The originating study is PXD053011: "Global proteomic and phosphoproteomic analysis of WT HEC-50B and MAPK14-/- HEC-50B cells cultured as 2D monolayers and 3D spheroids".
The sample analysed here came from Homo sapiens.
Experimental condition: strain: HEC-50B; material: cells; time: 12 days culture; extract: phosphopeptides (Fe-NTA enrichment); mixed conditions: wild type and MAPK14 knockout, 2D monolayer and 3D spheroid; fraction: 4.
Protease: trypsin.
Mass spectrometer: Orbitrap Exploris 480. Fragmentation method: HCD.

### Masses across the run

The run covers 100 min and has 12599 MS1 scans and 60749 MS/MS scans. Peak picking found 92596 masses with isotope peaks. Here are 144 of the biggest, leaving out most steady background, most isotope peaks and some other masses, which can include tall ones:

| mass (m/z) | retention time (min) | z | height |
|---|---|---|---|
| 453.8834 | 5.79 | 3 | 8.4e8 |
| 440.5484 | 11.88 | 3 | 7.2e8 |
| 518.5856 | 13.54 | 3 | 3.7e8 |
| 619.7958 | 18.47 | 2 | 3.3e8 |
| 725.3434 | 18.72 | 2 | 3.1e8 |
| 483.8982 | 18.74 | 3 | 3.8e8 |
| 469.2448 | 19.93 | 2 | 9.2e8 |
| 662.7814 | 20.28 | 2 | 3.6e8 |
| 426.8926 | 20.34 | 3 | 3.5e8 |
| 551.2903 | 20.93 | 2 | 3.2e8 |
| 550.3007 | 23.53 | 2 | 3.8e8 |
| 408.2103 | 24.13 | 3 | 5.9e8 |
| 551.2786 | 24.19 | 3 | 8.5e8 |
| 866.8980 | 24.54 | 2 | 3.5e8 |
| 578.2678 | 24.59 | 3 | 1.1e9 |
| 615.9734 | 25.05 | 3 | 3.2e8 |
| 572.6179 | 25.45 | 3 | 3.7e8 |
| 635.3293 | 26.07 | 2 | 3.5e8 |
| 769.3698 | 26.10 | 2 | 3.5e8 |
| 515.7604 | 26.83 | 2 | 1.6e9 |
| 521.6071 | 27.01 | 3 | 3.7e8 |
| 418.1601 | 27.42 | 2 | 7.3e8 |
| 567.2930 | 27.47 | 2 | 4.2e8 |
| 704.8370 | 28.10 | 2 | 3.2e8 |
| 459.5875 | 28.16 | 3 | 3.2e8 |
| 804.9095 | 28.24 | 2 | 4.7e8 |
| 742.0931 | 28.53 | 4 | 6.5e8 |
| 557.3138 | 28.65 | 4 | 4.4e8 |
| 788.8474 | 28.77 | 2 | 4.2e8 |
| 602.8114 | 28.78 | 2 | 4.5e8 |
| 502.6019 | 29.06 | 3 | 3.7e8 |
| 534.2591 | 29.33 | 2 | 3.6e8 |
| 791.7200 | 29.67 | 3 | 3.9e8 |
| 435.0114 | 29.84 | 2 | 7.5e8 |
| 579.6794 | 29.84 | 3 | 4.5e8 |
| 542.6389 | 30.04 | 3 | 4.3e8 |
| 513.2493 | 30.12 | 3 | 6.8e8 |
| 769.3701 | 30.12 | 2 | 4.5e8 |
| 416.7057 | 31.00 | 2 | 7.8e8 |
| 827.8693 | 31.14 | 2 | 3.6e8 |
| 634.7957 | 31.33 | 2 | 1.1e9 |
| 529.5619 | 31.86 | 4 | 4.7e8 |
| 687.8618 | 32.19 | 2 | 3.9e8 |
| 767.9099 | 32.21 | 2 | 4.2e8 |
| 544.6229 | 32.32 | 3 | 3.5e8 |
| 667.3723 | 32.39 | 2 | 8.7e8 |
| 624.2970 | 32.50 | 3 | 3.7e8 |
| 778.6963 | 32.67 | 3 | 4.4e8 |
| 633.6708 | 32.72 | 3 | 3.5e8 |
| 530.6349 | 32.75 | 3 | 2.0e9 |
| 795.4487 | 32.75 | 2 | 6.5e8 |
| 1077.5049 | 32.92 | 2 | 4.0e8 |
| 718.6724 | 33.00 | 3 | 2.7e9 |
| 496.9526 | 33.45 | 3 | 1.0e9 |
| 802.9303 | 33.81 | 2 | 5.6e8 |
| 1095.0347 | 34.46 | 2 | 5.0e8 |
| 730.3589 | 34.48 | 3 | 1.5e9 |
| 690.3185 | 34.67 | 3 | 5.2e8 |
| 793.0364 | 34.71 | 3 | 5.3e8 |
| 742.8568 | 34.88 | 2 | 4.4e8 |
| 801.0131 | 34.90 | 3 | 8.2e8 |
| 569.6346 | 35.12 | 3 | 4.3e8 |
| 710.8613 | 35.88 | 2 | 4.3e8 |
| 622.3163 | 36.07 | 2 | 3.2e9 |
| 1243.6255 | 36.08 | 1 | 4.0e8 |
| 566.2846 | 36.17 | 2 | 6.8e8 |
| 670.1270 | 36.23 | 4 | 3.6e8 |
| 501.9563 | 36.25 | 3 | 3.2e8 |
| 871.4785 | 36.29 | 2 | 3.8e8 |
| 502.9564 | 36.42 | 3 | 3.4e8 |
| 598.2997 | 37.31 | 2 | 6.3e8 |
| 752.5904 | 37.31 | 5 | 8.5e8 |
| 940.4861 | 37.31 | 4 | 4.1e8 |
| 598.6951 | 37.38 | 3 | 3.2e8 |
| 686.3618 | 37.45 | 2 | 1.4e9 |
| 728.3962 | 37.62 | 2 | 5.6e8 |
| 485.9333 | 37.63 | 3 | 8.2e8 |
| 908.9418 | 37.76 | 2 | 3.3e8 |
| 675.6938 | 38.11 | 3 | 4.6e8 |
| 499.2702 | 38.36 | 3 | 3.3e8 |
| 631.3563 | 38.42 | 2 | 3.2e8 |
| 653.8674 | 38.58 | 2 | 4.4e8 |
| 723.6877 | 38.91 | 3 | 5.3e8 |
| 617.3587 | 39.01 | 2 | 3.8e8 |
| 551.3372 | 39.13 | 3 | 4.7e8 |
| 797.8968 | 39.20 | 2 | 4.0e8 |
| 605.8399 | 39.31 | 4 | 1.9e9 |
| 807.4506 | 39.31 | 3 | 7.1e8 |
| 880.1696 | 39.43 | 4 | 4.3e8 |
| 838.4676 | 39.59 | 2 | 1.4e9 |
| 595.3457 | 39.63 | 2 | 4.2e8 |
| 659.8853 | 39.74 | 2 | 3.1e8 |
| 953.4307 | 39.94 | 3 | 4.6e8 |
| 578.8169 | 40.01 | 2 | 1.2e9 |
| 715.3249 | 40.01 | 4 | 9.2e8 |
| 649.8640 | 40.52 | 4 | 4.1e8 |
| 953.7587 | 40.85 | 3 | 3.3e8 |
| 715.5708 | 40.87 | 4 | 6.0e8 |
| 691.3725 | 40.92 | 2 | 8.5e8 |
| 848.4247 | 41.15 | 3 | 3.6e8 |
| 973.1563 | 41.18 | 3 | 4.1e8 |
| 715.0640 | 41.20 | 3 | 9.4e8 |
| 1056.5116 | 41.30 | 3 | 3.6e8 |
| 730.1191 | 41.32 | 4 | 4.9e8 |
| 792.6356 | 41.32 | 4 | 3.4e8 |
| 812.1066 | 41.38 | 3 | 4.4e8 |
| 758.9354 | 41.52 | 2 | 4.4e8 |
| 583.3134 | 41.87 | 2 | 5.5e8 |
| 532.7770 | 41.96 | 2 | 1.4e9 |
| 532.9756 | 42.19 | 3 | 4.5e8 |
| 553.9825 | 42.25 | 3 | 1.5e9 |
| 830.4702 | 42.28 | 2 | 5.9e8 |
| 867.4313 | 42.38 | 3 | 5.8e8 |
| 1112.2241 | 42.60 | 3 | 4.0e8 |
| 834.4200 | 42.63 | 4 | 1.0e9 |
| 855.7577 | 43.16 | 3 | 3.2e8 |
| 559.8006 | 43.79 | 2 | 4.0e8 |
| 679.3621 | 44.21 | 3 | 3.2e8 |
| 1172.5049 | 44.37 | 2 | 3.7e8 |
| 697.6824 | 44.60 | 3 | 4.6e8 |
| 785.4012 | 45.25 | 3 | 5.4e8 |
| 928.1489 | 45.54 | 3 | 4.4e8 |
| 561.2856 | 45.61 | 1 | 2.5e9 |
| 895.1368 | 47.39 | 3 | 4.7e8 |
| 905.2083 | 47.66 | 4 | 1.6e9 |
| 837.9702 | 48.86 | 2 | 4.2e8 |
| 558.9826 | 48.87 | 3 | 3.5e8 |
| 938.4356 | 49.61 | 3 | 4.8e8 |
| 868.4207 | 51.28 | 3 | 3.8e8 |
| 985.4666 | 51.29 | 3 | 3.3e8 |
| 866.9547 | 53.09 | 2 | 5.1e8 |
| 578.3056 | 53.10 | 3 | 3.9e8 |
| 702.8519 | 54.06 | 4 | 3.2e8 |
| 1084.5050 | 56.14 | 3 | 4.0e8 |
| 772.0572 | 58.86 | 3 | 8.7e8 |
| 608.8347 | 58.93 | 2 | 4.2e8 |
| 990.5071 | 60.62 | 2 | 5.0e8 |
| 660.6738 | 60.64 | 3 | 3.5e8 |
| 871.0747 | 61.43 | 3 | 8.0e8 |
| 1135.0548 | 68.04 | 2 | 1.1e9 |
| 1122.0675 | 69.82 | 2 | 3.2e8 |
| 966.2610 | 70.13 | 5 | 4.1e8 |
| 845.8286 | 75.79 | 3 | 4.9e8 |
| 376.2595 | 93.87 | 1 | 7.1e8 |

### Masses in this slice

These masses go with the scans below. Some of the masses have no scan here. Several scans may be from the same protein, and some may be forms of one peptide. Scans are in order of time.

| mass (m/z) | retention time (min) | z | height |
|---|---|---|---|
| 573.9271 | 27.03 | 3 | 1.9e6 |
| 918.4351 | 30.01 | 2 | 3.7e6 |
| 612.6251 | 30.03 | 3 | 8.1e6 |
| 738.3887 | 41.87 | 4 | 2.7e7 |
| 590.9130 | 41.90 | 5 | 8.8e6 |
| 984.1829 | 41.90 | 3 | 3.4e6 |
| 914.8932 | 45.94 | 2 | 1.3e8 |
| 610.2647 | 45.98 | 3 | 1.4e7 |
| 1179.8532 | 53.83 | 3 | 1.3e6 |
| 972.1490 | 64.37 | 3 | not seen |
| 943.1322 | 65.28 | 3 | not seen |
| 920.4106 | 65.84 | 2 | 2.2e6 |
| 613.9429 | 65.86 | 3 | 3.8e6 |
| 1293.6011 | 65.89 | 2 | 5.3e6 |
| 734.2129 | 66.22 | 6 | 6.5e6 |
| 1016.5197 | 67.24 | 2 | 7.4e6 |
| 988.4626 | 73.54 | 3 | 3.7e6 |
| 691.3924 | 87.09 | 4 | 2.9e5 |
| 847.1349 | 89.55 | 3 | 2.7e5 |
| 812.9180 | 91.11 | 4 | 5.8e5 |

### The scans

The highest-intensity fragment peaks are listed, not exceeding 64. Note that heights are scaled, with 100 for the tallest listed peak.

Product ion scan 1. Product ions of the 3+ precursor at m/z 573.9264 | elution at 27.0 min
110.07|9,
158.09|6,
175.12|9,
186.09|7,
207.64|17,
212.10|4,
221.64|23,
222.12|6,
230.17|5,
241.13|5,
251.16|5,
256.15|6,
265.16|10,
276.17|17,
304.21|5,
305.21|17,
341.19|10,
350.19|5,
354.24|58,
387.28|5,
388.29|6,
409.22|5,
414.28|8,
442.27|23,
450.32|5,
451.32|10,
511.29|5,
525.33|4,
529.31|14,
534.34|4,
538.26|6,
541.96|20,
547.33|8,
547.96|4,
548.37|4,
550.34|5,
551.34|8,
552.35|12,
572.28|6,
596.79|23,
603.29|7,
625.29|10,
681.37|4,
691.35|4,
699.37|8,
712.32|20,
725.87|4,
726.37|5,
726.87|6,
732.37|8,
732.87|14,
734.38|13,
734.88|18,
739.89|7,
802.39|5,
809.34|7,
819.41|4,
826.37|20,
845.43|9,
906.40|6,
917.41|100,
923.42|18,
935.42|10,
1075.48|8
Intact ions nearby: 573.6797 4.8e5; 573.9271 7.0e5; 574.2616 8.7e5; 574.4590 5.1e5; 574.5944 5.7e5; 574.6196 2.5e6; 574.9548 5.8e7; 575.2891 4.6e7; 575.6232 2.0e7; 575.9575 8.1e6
Peaks accounted for:
221.64,b1²⁺
442.27,b1
712.32,y6
826.37,y7
923.42,y8
305.21,intact tag
529.31,b2
265.16,b2²⁺
625.29,y5
175.12,y1
110.07,imm. H
414.28,a1
699.37,b4-H3PO4
809.34,y7-NH3
538.26,y4
158.09,y1-NH3
906.40,y8-NH3
256.15,b2-H2O²⁺
409.22,y3
350.19,b4-H3PO4²⁺
511.29,b2-H2O
Interpretation: (tmtpro)-HSST(ph)PNSSEFSR
Match probability: 70%
Also possible: (tmtpro)-HSS(ph)TPNSSEFSR (confidence 25%)
Too few site-determining ions to place the modification firmly.
Protein: Protein SREK1IP1 (SREK1IP1, Q8N9Q2)

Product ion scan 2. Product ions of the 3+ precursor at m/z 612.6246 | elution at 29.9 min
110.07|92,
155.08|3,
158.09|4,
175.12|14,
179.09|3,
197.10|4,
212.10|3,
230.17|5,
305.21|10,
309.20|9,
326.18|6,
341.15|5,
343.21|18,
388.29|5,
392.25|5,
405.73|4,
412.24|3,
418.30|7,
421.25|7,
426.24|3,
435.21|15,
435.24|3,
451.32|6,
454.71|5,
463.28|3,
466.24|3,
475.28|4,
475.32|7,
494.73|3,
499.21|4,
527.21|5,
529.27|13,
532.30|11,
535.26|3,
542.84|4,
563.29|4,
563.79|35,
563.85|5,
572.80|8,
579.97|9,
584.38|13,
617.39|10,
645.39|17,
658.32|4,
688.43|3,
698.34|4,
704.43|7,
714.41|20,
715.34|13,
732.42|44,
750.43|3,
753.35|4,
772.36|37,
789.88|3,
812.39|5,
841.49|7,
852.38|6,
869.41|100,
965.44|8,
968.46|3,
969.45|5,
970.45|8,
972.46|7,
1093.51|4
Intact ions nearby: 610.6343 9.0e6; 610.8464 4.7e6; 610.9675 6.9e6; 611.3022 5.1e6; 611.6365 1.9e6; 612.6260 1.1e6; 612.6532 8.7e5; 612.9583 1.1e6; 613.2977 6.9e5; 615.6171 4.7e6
Peaks accounted for:
869.41,y9
110.07,imm. H
732.42,b5-H3PO4
772.36,y8
343.21,y3
645.39,b4-H3PO4
435.21,y9²⁺
175.12,y1
529.27,y5
715.34,y7
532.30,b3-H3PO4
305.21,intact tag
579.97,parent-H3PO4³⁺
326.18,y3-NH3
852.38,y9-NH3
392.25,b1
527.21,internal PGGEGE
341.15,internal PGGE
812.39,b5-H2O
698.34,b12-H3PO4²⁺
158.09,y1-NH3
1093.51,y11
658.32,y6
435.24,b6-H3PO4²⁺
494.73,y10-H2O²⁺
463.28,b2
212.10,internal PGG
155.08,internal PG
Interpretation: (tmtpro)-SAS(ph)LSHPGGEGEPAR
Match probability: 98%
Protein: Protein Shroom1 (SHROOM1, Q2M3G4)

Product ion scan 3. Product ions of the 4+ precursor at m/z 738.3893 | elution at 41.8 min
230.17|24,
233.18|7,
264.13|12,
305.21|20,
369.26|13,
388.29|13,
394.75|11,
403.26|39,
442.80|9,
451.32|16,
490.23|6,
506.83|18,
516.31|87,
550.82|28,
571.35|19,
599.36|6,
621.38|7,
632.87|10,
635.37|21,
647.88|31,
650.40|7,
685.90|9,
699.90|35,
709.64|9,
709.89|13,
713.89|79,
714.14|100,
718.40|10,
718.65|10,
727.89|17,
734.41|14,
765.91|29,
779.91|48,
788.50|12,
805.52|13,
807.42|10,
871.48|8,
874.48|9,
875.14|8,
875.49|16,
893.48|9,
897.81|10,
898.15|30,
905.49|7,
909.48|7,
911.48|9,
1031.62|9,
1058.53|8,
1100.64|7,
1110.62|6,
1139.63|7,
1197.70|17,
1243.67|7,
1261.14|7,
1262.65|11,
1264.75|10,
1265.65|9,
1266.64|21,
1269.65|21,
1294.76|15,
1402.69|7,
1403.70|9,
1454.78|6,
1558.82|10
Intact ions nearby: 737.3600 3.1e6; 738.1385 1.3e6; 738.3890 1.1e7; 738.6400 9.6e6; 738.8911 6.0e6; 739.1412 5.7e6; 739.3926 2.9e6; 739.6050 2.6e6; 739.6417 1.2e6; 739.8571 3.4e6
Peaks accounted for:
714.14,parent-H3PO4⁴⁺ isotope
516.31,y6²⁺
713.89,parent-H3PO4⁴⁺
779.91,b7²⁺
403.26,y4²⁺
699.90,b6²⁺
647.88,y9-H3PO4²⁺
550.82,y7-H3PO4²⁺
635.37,b5²⁺
305.21,intact tag
571.35,b4²⁺
506.83,b3²⁺
1197.70,y8-H3PO4
727.89,y10-H3PO4²⁺
451.32,y1
1294.76,y9-H3PO4
369.26,b1²⁺
805.52,y4
788.50,y4-NH3
394.75,y4-NH3²⁺
1558.82,b7
911.48,b10-H3PO4²⁺
1031.62,y6
442.80,b2²⁺
1058.53,y15-H3PO4²⁺
1100.64,y7-H3PO4
1454.78,y10-H3PO4
Interpretation: (tmtpro)-K(tmtpro)FQEQEC(cam)PPS(ph)PEPTRK(tmtpro)
Match probability: 99%
Protein: Ras-related protein R-Ras2 (RRAS2, P62070)

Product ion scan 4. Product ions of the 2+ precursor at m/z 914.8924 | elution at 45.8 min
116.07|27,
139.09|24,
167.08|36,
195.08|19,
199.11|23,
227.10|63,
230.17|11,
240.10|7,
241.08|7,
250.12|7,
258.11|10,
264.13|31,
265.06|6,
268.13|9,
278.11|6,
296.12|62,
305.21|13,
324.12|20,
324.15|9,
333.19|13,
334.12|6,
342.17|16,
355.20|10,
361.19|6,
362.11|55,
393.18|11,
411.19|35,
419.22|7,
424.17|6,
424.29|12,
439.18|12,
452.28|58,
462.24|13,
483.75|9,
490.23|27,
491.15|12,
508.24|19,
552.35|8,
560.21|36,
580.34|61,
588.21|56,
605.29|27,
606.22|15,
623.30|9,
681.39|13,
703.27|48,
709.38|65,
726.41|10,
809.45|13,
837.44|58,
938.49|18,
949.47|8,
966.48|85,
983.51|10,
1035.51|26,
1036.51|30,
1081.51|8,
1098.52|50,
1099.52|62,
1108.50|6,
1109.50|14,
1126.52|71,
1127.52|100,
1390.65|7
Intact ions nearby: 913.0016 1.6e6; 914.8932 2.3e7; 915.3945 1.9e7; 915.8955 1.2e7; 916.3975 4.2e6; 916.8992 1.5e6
Peaks accounted for:
966.48,b5
1126.52,b6
709.38,b3
227.10,y2-H2O
1099.52,a6 isotope
580.34,b2
452.28,b1
837.44,b4
588.21,y5-H2O
362.11,internal PPS(ph)
1098.52,a6
703.27,y6
411.19,y4-H3PO4
605.29,y6-H3PO4
116.07,y1
508.24,y5-H3PO4
938.49,a5
342.17,y3
606.22,y5
1109.50,b6-NH3
809.45,a4
681.39,a3
305.21,intact tag
491.15,y4-H2O
424.29,a1
258.11,internal QE
324.15,y3-H2O
552.35,a2
240.10,internal QE-H2O
1108.50,b6-H2O
265.06,internal PS(ph)
Interpretation: (tmtpro)-FQEQEC(cam)PPS(ph)PEP
Match probability: 99%
Protein: Ras-related protein R-Ras2 (RRAS2, P62070)

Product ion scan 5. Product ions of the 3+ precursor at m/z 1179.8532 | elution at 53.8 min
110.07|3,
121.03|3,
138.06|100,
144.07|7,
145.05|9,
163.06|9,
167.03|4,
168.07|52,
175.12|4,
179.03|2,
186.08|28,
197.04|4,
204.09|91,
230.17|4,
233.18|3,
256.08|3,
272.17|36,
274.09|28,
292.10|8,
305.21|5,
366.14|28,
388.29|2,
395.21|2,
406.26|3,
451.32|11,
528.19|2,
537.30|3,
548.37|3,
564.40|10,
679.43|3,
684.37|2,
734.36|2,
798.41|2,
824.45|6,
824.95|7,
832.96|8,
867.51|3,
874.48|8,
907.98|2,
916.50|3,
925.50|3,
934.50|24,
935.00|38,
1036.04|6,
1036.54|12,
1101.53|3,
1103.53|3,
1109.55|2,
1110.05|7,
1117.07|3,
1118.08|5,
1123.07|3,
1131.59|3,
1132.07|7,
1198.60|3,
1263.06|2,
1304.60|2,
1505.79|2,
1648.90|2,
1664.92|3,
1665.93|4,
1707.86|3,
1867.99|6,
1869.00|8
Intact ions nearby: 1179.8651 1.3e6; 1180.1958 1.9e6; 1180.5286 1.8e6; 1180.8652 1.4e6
Peaks accounted for:
138.06,oxonium HexNAc fragment
204.09,oxonium HexNAc
168.07,oxonium HexNAc-2H2O
935.00,Y1²⁺ isotope
186.08,oxonium HexNAc-H2O
274.09,oxonium NeuAc-H2O
366.14,oxonium HexHexNAc
934.50,Y1²⁺
1036.54,Y2²⁺ isotope
451.32,y1
564.40,y2
1869.00,Y1 isotope
832.96,Y0²⁺
292.10,oxonium NeuAc
144.07,oxonium HexNAc fragment
1867.99,Y1
1036.04,Y2²⁺
305.21,intact tag
1665.93,Y0 isotope
1664.92,Y0
537.30,b2
406.26,b1
679.43,y3
1117.07,Y3²⁺
867.51,y5
684.37,b3
528.19,oxonium Hex2HexNAc
798.41,b4
Interpretation: (tmtpro)-TMFN(HexNAc3Hex6NeuAc1)STDIK(tmtpro)
Match probability: 90%
Protein: Transmembrane protein 87B (TMEM87B, Q96K49)

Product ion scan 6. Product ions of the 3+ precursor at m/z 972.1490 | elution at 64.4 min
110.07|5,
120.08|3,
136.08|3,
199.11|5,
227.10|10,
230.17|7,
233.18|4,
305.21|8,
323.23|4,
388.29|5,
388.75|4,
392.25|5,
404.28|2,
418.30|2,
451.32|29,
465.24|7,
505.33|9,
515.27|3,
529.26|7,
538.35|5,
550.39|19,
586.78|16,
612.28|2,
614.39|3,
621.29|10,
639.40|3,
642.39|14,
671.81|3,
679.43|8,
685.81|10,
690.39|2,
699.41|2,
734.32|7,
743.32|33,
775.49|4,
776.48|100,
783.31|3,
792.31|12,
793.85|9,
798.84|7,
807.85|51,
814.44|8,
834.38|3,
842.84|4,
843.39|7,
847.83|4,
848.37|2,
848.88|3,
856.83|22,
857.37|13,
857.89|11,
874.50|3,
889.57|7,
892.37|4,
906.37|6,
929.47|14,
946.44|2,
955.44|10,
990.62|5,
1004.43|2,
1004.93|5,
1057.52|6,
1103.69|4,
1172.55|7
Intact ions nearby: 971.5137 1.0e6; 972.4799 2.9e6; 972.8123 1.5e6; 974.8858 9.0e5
Peaks accounted for:
776.48,y4
807.85,b12-H3PO4²⁺
743.32,b11-H3PO4²⁺
451.32,y1
856.83,b12²⁺
550.39,y2
586.78,b8²⁺
642.39,b3
929.47,b6
792.31,b11²⁺
621.29,b9-H3PO4²⁺
685.81,b10-H3PO4²⁺
227.10,internal PE
505.33,b2
305.21,intact tag
814.44,b5
679.43,y3
889.57,y5
1172.55,b8
465.24,b6²⁺
529.26,b7²⁺
1057.52,b7
906.37,b13²⁺
392.25,b1
110.07,imm. H
990.62,y6
1004.93,b15-NH3²⁺
199.11,internal PE-CO
847.83,b12-H2O²⁺
388.75,y4²⁺
1103.69,y7
614.39,a3
783.31,b11-H2O²⁺
1004.43,b15-H2O²⁺
699.41,b4
Interpretation: (tmtpro)-SLHGDDQDS(ph)EDEVLTIPEVK(tmtpro)
Match probability: 99%
Protein: Cation-independent mannose-6-phosphate receptor (IGF2R, P11717)

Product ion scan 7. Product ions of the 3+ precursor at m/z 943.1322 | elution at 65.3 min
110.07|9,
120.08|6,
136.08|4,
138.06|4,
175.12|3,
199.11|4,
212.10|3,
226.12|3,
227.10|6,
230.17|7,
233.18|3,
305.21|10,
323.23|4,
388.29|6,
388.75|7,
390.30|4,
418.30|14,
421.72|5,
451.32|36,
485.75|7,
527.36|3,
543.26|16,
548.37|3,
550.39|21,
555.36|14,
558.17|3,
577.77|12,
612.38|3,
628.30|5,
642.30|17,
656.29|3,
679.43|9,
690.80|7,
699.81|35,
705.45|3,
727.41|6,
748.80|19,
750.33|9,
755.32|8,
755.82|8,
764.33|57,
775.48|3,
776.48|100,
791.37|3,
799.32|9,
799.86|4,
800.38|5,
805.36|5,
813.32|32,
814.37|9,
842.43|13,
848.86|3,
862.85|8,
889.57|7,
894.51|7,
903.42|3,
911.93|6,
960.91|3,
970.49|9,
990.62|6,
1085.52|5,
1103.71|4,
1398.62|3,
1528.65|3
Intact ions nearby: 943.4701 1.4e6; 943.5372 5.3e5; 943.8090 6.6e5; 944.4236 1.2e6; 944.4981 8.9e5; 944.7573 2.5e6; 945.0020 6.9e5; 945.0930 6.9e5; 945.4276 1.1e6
Against scan 6, this peptide measures about 87.05 Da lighter. Shared peaks include that scan's y1, y2, y3, y4, y4²⁺, y5, y6 and y7. Shifted by that mass, divided by the ion's charge: that scan's b6 to 842.43 (b5 here), b6²⁺ to 421.72 (b5²⁺ here), b7²⁺ to 485.75 (b6²⁺ here), b8 to 1085.52 (b7 here), b8²⁺ to 543.26 (b7²⁺ here).
Peaks accounted for:
776.48,y4
764.33,b11-H3PO4²⁺
451.32,y1
699.81,b10-H3PO4²⁺
813.32,b11²⁺
550.39,y2
748.80,b10²⁺
642.30,b9-H3PO4²⁺
543.26,b7²⁺
418.30,b1
555.36,b2
842.43,b5
577.77,b8-H3PO4²⁺
305.21,intact tag
110.07,imm. H
970.49,b6
679.43,y3
862.85,b12²⁺
889.57,y5
388.75,y4²⁺
485.75,b6²⁺
227.10,internal PE
727.41,b4
990.62,y6
1085.52,b7
421.72,b5²⁺
199.11,internal PE-CO
390.30,a1
1103.71,y7
527.36,a2
612.38,b3
960.91,b14-H2O²⁺
1398.62,b10-H3PO4
Interpretation: (tmtpro)-LHGDDQDS(ph)EDEVLTIPEVK(tmtpro)
Match probability: 99%
Protein: Cation-independent mannose-6-phosphate receptor (IGF2R, P11717)

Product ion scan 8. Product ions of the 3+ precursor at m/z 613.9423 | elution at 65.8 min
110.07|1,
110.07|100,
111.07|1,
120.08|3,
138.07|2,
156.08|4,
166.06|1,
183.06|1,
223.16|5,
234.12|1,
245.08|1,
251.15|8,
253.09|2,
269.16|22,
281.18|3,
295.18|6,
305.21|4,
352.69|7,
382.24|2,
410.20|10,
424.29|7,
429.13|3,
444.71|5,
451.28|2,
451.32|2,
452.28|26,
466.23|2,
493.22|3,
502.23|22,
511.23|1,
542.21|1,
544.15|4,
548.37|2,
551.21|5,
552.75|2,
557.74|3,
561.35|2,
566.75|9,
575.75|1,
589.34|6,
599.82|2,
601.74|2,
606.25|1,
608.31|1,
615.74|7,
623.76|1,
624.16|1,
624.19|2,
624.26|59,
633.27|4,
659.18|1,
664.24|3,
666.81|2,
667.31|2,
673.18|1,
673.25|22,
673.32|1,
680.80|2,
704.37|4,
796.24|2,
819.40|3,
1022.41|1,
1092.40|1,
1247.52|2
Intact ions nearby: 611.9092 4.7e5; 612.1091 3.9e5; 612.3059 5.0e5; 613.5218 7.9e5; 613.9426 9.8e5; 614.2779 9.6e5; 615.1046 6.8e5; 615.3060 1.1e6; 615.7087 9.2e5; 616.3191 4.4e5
Peaks accounted for:
110.07,imm. H
624.26,b8-H3PO4²⁺
452.28,b1
269.16,y2
673.25,b8²⁺
502.23,b6-H3PO4²⁺
410.20,b4²⁺
566.75,b7-H3PO4²⁺
251.15,y2-H2O
352.69,b3²⁺
615.74,b7²⁺
424.29,a1
589.34,b2
295.18,b2²⁺
444.71,b5-H3PO4²⁺
551.21,b6²⁺
305.21,intact tag
704.37,b3
664.24,b8-H2O²⁺
819.40,b4
120.08,imm. F
680.80,b9-H3PO4²⁺
561.35,a2
253.09,internal HD
1247.52,b8-H3PO4
382.24,y3
245.08,internal DE
542.21,b6-H2O²⁺
Interpretation: (tmtpro)-FHDDS(ph)DEDLLHI
Match probability: 99%
Protein: Cation-independent mannose-6-phosphate receptor (IGF2R, P11717)

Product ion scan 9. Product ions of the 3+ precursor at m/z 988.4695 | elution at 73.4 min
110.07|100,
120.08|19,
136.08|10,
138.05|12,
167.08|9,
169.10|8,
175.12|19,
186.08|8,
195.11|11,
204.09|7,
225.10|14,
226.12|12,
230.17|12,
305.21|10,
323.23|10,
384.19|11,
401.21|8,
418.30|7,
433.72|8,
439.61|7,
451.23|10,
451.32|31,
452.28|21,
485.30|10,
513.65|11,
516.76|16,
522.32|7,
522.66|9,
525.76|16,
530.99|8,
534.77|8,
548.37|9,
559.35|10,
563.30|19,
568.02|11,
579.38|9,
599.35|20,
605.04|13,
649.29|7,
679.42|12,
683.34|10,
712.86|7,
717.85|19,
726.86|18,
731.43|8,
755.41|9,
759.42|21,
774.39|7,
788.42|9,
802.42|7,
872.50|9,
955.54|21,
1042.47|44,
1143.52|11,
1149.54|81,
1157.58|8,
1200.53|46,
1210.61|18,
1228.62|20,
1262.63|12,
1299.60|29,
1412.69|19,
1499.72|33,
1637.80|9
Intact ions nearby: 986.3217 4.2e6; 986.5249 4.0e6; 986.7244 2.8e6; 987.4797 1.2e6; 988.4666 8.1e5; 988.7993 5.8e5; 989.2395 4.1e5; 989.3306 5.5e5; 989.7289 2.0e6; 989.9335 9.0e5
Peaks accounted for:
110.07,imm. H
1200.53,y10
1042.47,y8
1499.72,y13
1299.60,y11
452.28,b1
599.35,b2
1228.62,b9-H3PO4
1412.69,y12
120.08,imm. F
175.12,y1
726.86,b11-H3PO4²⁺
225.10,internal HS
384.19,y3-NH3
1143.52,y9
305.21,intact tag
136.08,imm. Y
683.34,b10-H3PO4²⁺
755.41,b4-H3PO4
1157.58,b8-H3PO4
401.21,y3
Interpretation: (tmtpro)-FFSS(ph)ETTAAHSLVGTPYYMSPER via the M+1 peak
Match probability: 90%
Protein: Serine/threonine-protein kinase Nek6 (NEK6, Q9HC98)

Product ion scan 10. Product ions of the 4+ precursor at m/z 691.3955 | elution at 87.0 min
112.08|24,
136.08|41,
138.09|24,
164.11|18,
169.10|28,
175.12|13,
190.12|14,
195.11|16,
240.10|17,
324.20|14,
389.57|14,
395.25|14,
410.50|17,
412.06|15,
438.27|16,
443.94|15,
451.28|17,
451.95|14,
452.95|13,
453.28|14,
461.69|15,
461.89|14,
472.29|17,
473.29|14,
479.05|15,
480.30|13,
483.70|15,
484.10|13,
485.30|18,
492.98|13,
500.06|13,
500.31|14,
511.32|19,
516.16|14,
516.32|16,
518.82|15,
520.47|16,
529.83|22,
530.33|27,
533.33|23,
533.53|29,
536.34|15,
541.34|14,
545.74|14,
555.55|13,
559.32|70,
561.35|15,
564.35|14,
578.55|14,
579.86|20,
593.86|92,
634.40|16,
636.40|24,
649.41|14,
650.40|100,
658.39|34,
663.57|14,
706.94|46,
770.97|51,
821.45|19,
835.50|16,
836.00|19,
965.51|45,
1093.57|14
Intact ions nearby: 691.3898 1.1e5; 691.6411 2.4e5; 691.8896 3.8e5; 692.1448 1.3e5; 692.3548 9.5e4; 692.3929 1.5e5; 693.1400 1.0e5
Peaks accounted for:
650.40,b8²⁺
593.86,b7²⁺
559.32,y5
770.97,b10²⁺
706.94,b9²⁺
965.51,y9
136.08,imm. Y
658.39,y6
530.33,b6²⁺ isotope
529.83,b6²⁺
821.45,y7
836.00,b11²⁺ isotope
835.50,b11²⁺
473.29,b5²⁺
1093.57,y10
175.12,y1
Interpretation: (tmtpro)-LLREELQLLQEQGSYVGEVVR
Match probability: 90%
Protein: 26S proteasome regulatory subunit 8 (PSMC5, P62195)

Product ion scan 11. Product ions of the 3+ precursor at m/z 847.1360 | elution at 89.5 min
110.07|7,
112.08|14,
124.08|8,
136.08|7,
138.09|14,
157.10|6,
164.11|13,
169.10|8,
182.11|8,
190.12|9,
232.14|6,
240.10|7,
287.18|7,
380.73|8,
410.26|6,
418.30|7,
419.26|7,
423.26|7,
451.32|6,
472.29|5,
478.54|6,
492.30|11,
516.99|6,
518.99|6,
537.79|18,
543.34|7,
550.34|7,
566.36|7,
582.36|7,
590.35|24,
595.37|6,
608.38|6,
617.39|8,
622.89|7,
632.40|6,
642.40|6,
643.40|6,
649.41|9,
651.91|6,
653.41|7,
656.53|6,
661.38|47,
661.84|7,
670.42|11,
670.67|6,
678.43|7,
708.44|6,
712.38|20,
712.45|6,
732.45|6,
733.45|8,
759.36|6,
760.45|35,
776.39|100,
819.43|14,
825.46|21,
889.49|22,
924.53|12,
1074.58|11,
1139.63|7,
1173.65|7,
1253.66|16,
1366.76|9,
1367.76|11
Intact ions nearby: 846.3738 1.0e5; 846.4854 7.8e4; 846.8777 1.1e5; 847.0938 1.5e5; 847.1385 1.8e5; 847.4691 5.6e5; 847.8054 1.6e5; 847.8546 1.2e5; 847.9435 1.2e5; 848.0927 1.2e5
Peaks accounted for:
661.38,b4
760.45,b5
590.35,b3
889.49,b6
825.46,y7
712.38,y6
1253.66,y11
924.53,y8
492.30,y4
1074.58,b8
1367.76,y12 isotope
1366.76,y12
1173.65,b9
418.30,b1
136.08,imm. Y
1139.63,y10
232.14,y2
Interpretation: (tmtpro)-LGDAVEQGVINNTVLGYFIGR
Match probability: 99%
Protein: Glycine--tRNA ligase (GARS1, P41250)

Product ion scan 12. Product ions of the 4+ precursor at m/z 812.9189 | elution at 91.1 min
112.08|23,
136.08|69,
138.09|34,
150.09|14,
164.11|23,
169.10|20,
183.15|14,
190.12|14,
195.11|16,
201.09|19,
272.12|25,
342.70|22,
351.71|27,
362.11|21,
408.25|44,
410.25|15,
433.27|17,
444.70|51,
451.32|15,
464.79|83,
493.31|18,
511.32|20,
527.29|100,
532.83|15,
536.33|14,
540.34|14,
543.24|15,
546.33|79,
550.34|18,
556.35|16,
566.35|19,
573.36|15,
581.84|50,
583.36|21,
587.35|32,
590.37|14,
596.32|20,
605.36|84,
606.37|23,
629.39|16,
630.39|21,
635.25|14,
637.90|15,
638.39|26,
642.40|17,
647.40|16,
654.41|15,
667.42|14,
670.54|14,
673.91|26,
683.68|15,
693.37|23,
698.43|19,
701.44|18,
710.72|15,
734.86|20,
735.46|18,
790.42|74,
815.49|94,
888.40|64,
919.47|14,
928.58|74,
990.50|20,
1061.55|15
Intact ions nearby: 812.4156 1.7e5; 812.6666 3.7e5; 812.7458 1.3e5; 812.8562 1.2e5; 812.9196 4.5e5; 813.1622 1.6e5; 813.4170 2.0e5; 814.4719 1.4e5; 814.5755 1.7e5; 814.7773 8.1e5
Peaks accounted for:
527.29,y5
815.49,b5
605.36,b3
928.58,b6
790.42,y8-H3PO4
136.08,imm. Y
888.40,y8
444.70,y8²⁺
587.35,b3-H2O
272.12,internal AAE
693.37,y7-H3PO4
362.11,internal PPS(ph)
596.32,y6-H3PO4
990.50,y10-H3PO4
201.09,internal AE
433.27,b1
195.11,internal PP
1061.55,y11-H3PO4
919.47,y9-H3PO4
Interpretation: (tmtpro)-QATPLLYALAAEAEAAAQAAEPPS(ph)PPASR via the M+2 peak
Match probability: 90%
Protein: Protein Shroom1 (SHROOM1, Q2M3G4)

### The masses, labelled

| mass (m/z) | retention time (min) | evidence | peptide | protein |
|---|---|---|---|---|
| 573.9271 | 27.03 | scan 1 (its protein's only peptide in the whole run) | (tmtpro)-HSST(ph)PNSSEFSR (site uncertain) | SREK1IP1 (rests on one peptide) |
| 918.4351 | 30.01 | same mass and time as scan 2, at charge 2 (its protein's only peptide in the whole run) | (tmtpro)-SAS(ph)LSHPGGEGEPAR | SHROOM1 (rests on one peptide) |
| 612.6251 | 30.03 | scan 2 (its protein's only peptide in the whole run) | (tmtpro)-SAS(ph)LSHPGGEGEPAR | SHROOM1 (rests on one peptide) |
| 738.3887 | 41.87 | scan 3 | (tmtpro)-K(tmtpro)FQEQEC(cam)PPS(ph)PEPTRK(tmtpro) | RRAS2 |
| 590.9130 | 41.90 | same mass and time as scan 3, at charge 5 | (tmtpro)-K(tmtpro)FQEQEC(cam)PPS(ph)PEPTRK(tmtpro) | RRAS2 |
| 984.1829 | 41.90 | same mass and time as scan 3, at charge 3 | (tmtpro)-K(tmtpro)FQEQEC(cam)PPS(ph)PEPTRK(tmtpro) | RRAS2 |
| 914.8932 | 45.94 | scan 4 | (tmtpro)-FQEQEC(cam)PPS(ph)PEP | RRAS2 |
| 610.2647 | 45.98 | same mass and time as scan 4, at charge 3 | (tmtpro)-FQEQEC(cam)PPS(ph)PEP | RRAS2 |
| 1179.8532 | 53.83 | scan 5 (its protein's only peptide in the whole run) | (tmtpro)-TMFN(HexNAc3Hex6NeuAc1)STDIK(tmtpro) | TMEM87B (rests on one peptide) |
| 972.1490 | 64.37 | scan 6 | (tmtpro)-SLHGDDQDS(ph)EDEVLTIPEVK(tmtpro) | IGF2R |
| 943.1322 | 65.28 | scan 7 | (tmtpro)-LHGDDQDS(ph)EDEVLTIPEVK(tmtpro) | IGF2R |
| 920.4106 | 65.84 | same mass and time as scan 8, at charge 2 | (tmtpro)-FHDDS(ph)DEDLLHI | IGF2R |
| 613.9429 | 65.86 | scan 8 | (tmtpro)-FHDDS(ph)DEDLLHI | IGF2R |
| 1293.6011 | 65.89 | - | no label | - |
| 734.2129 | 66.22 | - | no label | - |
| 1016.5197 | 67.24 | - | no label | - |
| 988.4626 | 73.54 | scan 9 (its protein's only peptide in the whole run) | (tmtpro)-FFSS(ph)ETTAAHSLVGTPYYMSPER via the M+1 peak | NEK6 (rests on one peptide) |
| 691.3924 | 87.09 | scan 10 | (tmtpro)-LLREELQLLQEQGSYVGEVVR | PSMC5 |
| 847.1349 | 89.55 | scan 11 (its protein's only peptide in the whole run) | (tmtpro)-LGDAVEQGVINNTVLGYFIGR | GARS1 (rests on one peptide) |
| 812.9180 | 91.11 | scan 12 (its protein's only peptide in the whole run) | (tmtpro)-QATPLLYALAAEAEAAAQAAEPPS(ph)PPASR via the M+2 peak | SHROOM1 (rests on one peptide) |

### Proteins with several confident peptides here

- Scans 2 and 12: 2 peptides of Protein Shroom1 (SHROOM1, Q2M3G4). These scans cover residues 110-138 and 186-200 of its 852 residues.
- Scans 3 and 4: 2 peptides of Ras-related protein R-Ras2 (RRAS2, P62070). These scans cover residues 177-192 of its 204 residues.
- Scans 6, 7 and 8: 3 peptides of Cation-independent mannose-6-phosphate receptor (IGF2R, P11717). These scans cover residues 2401-2420 and 2480-2491 of its 2491 residues.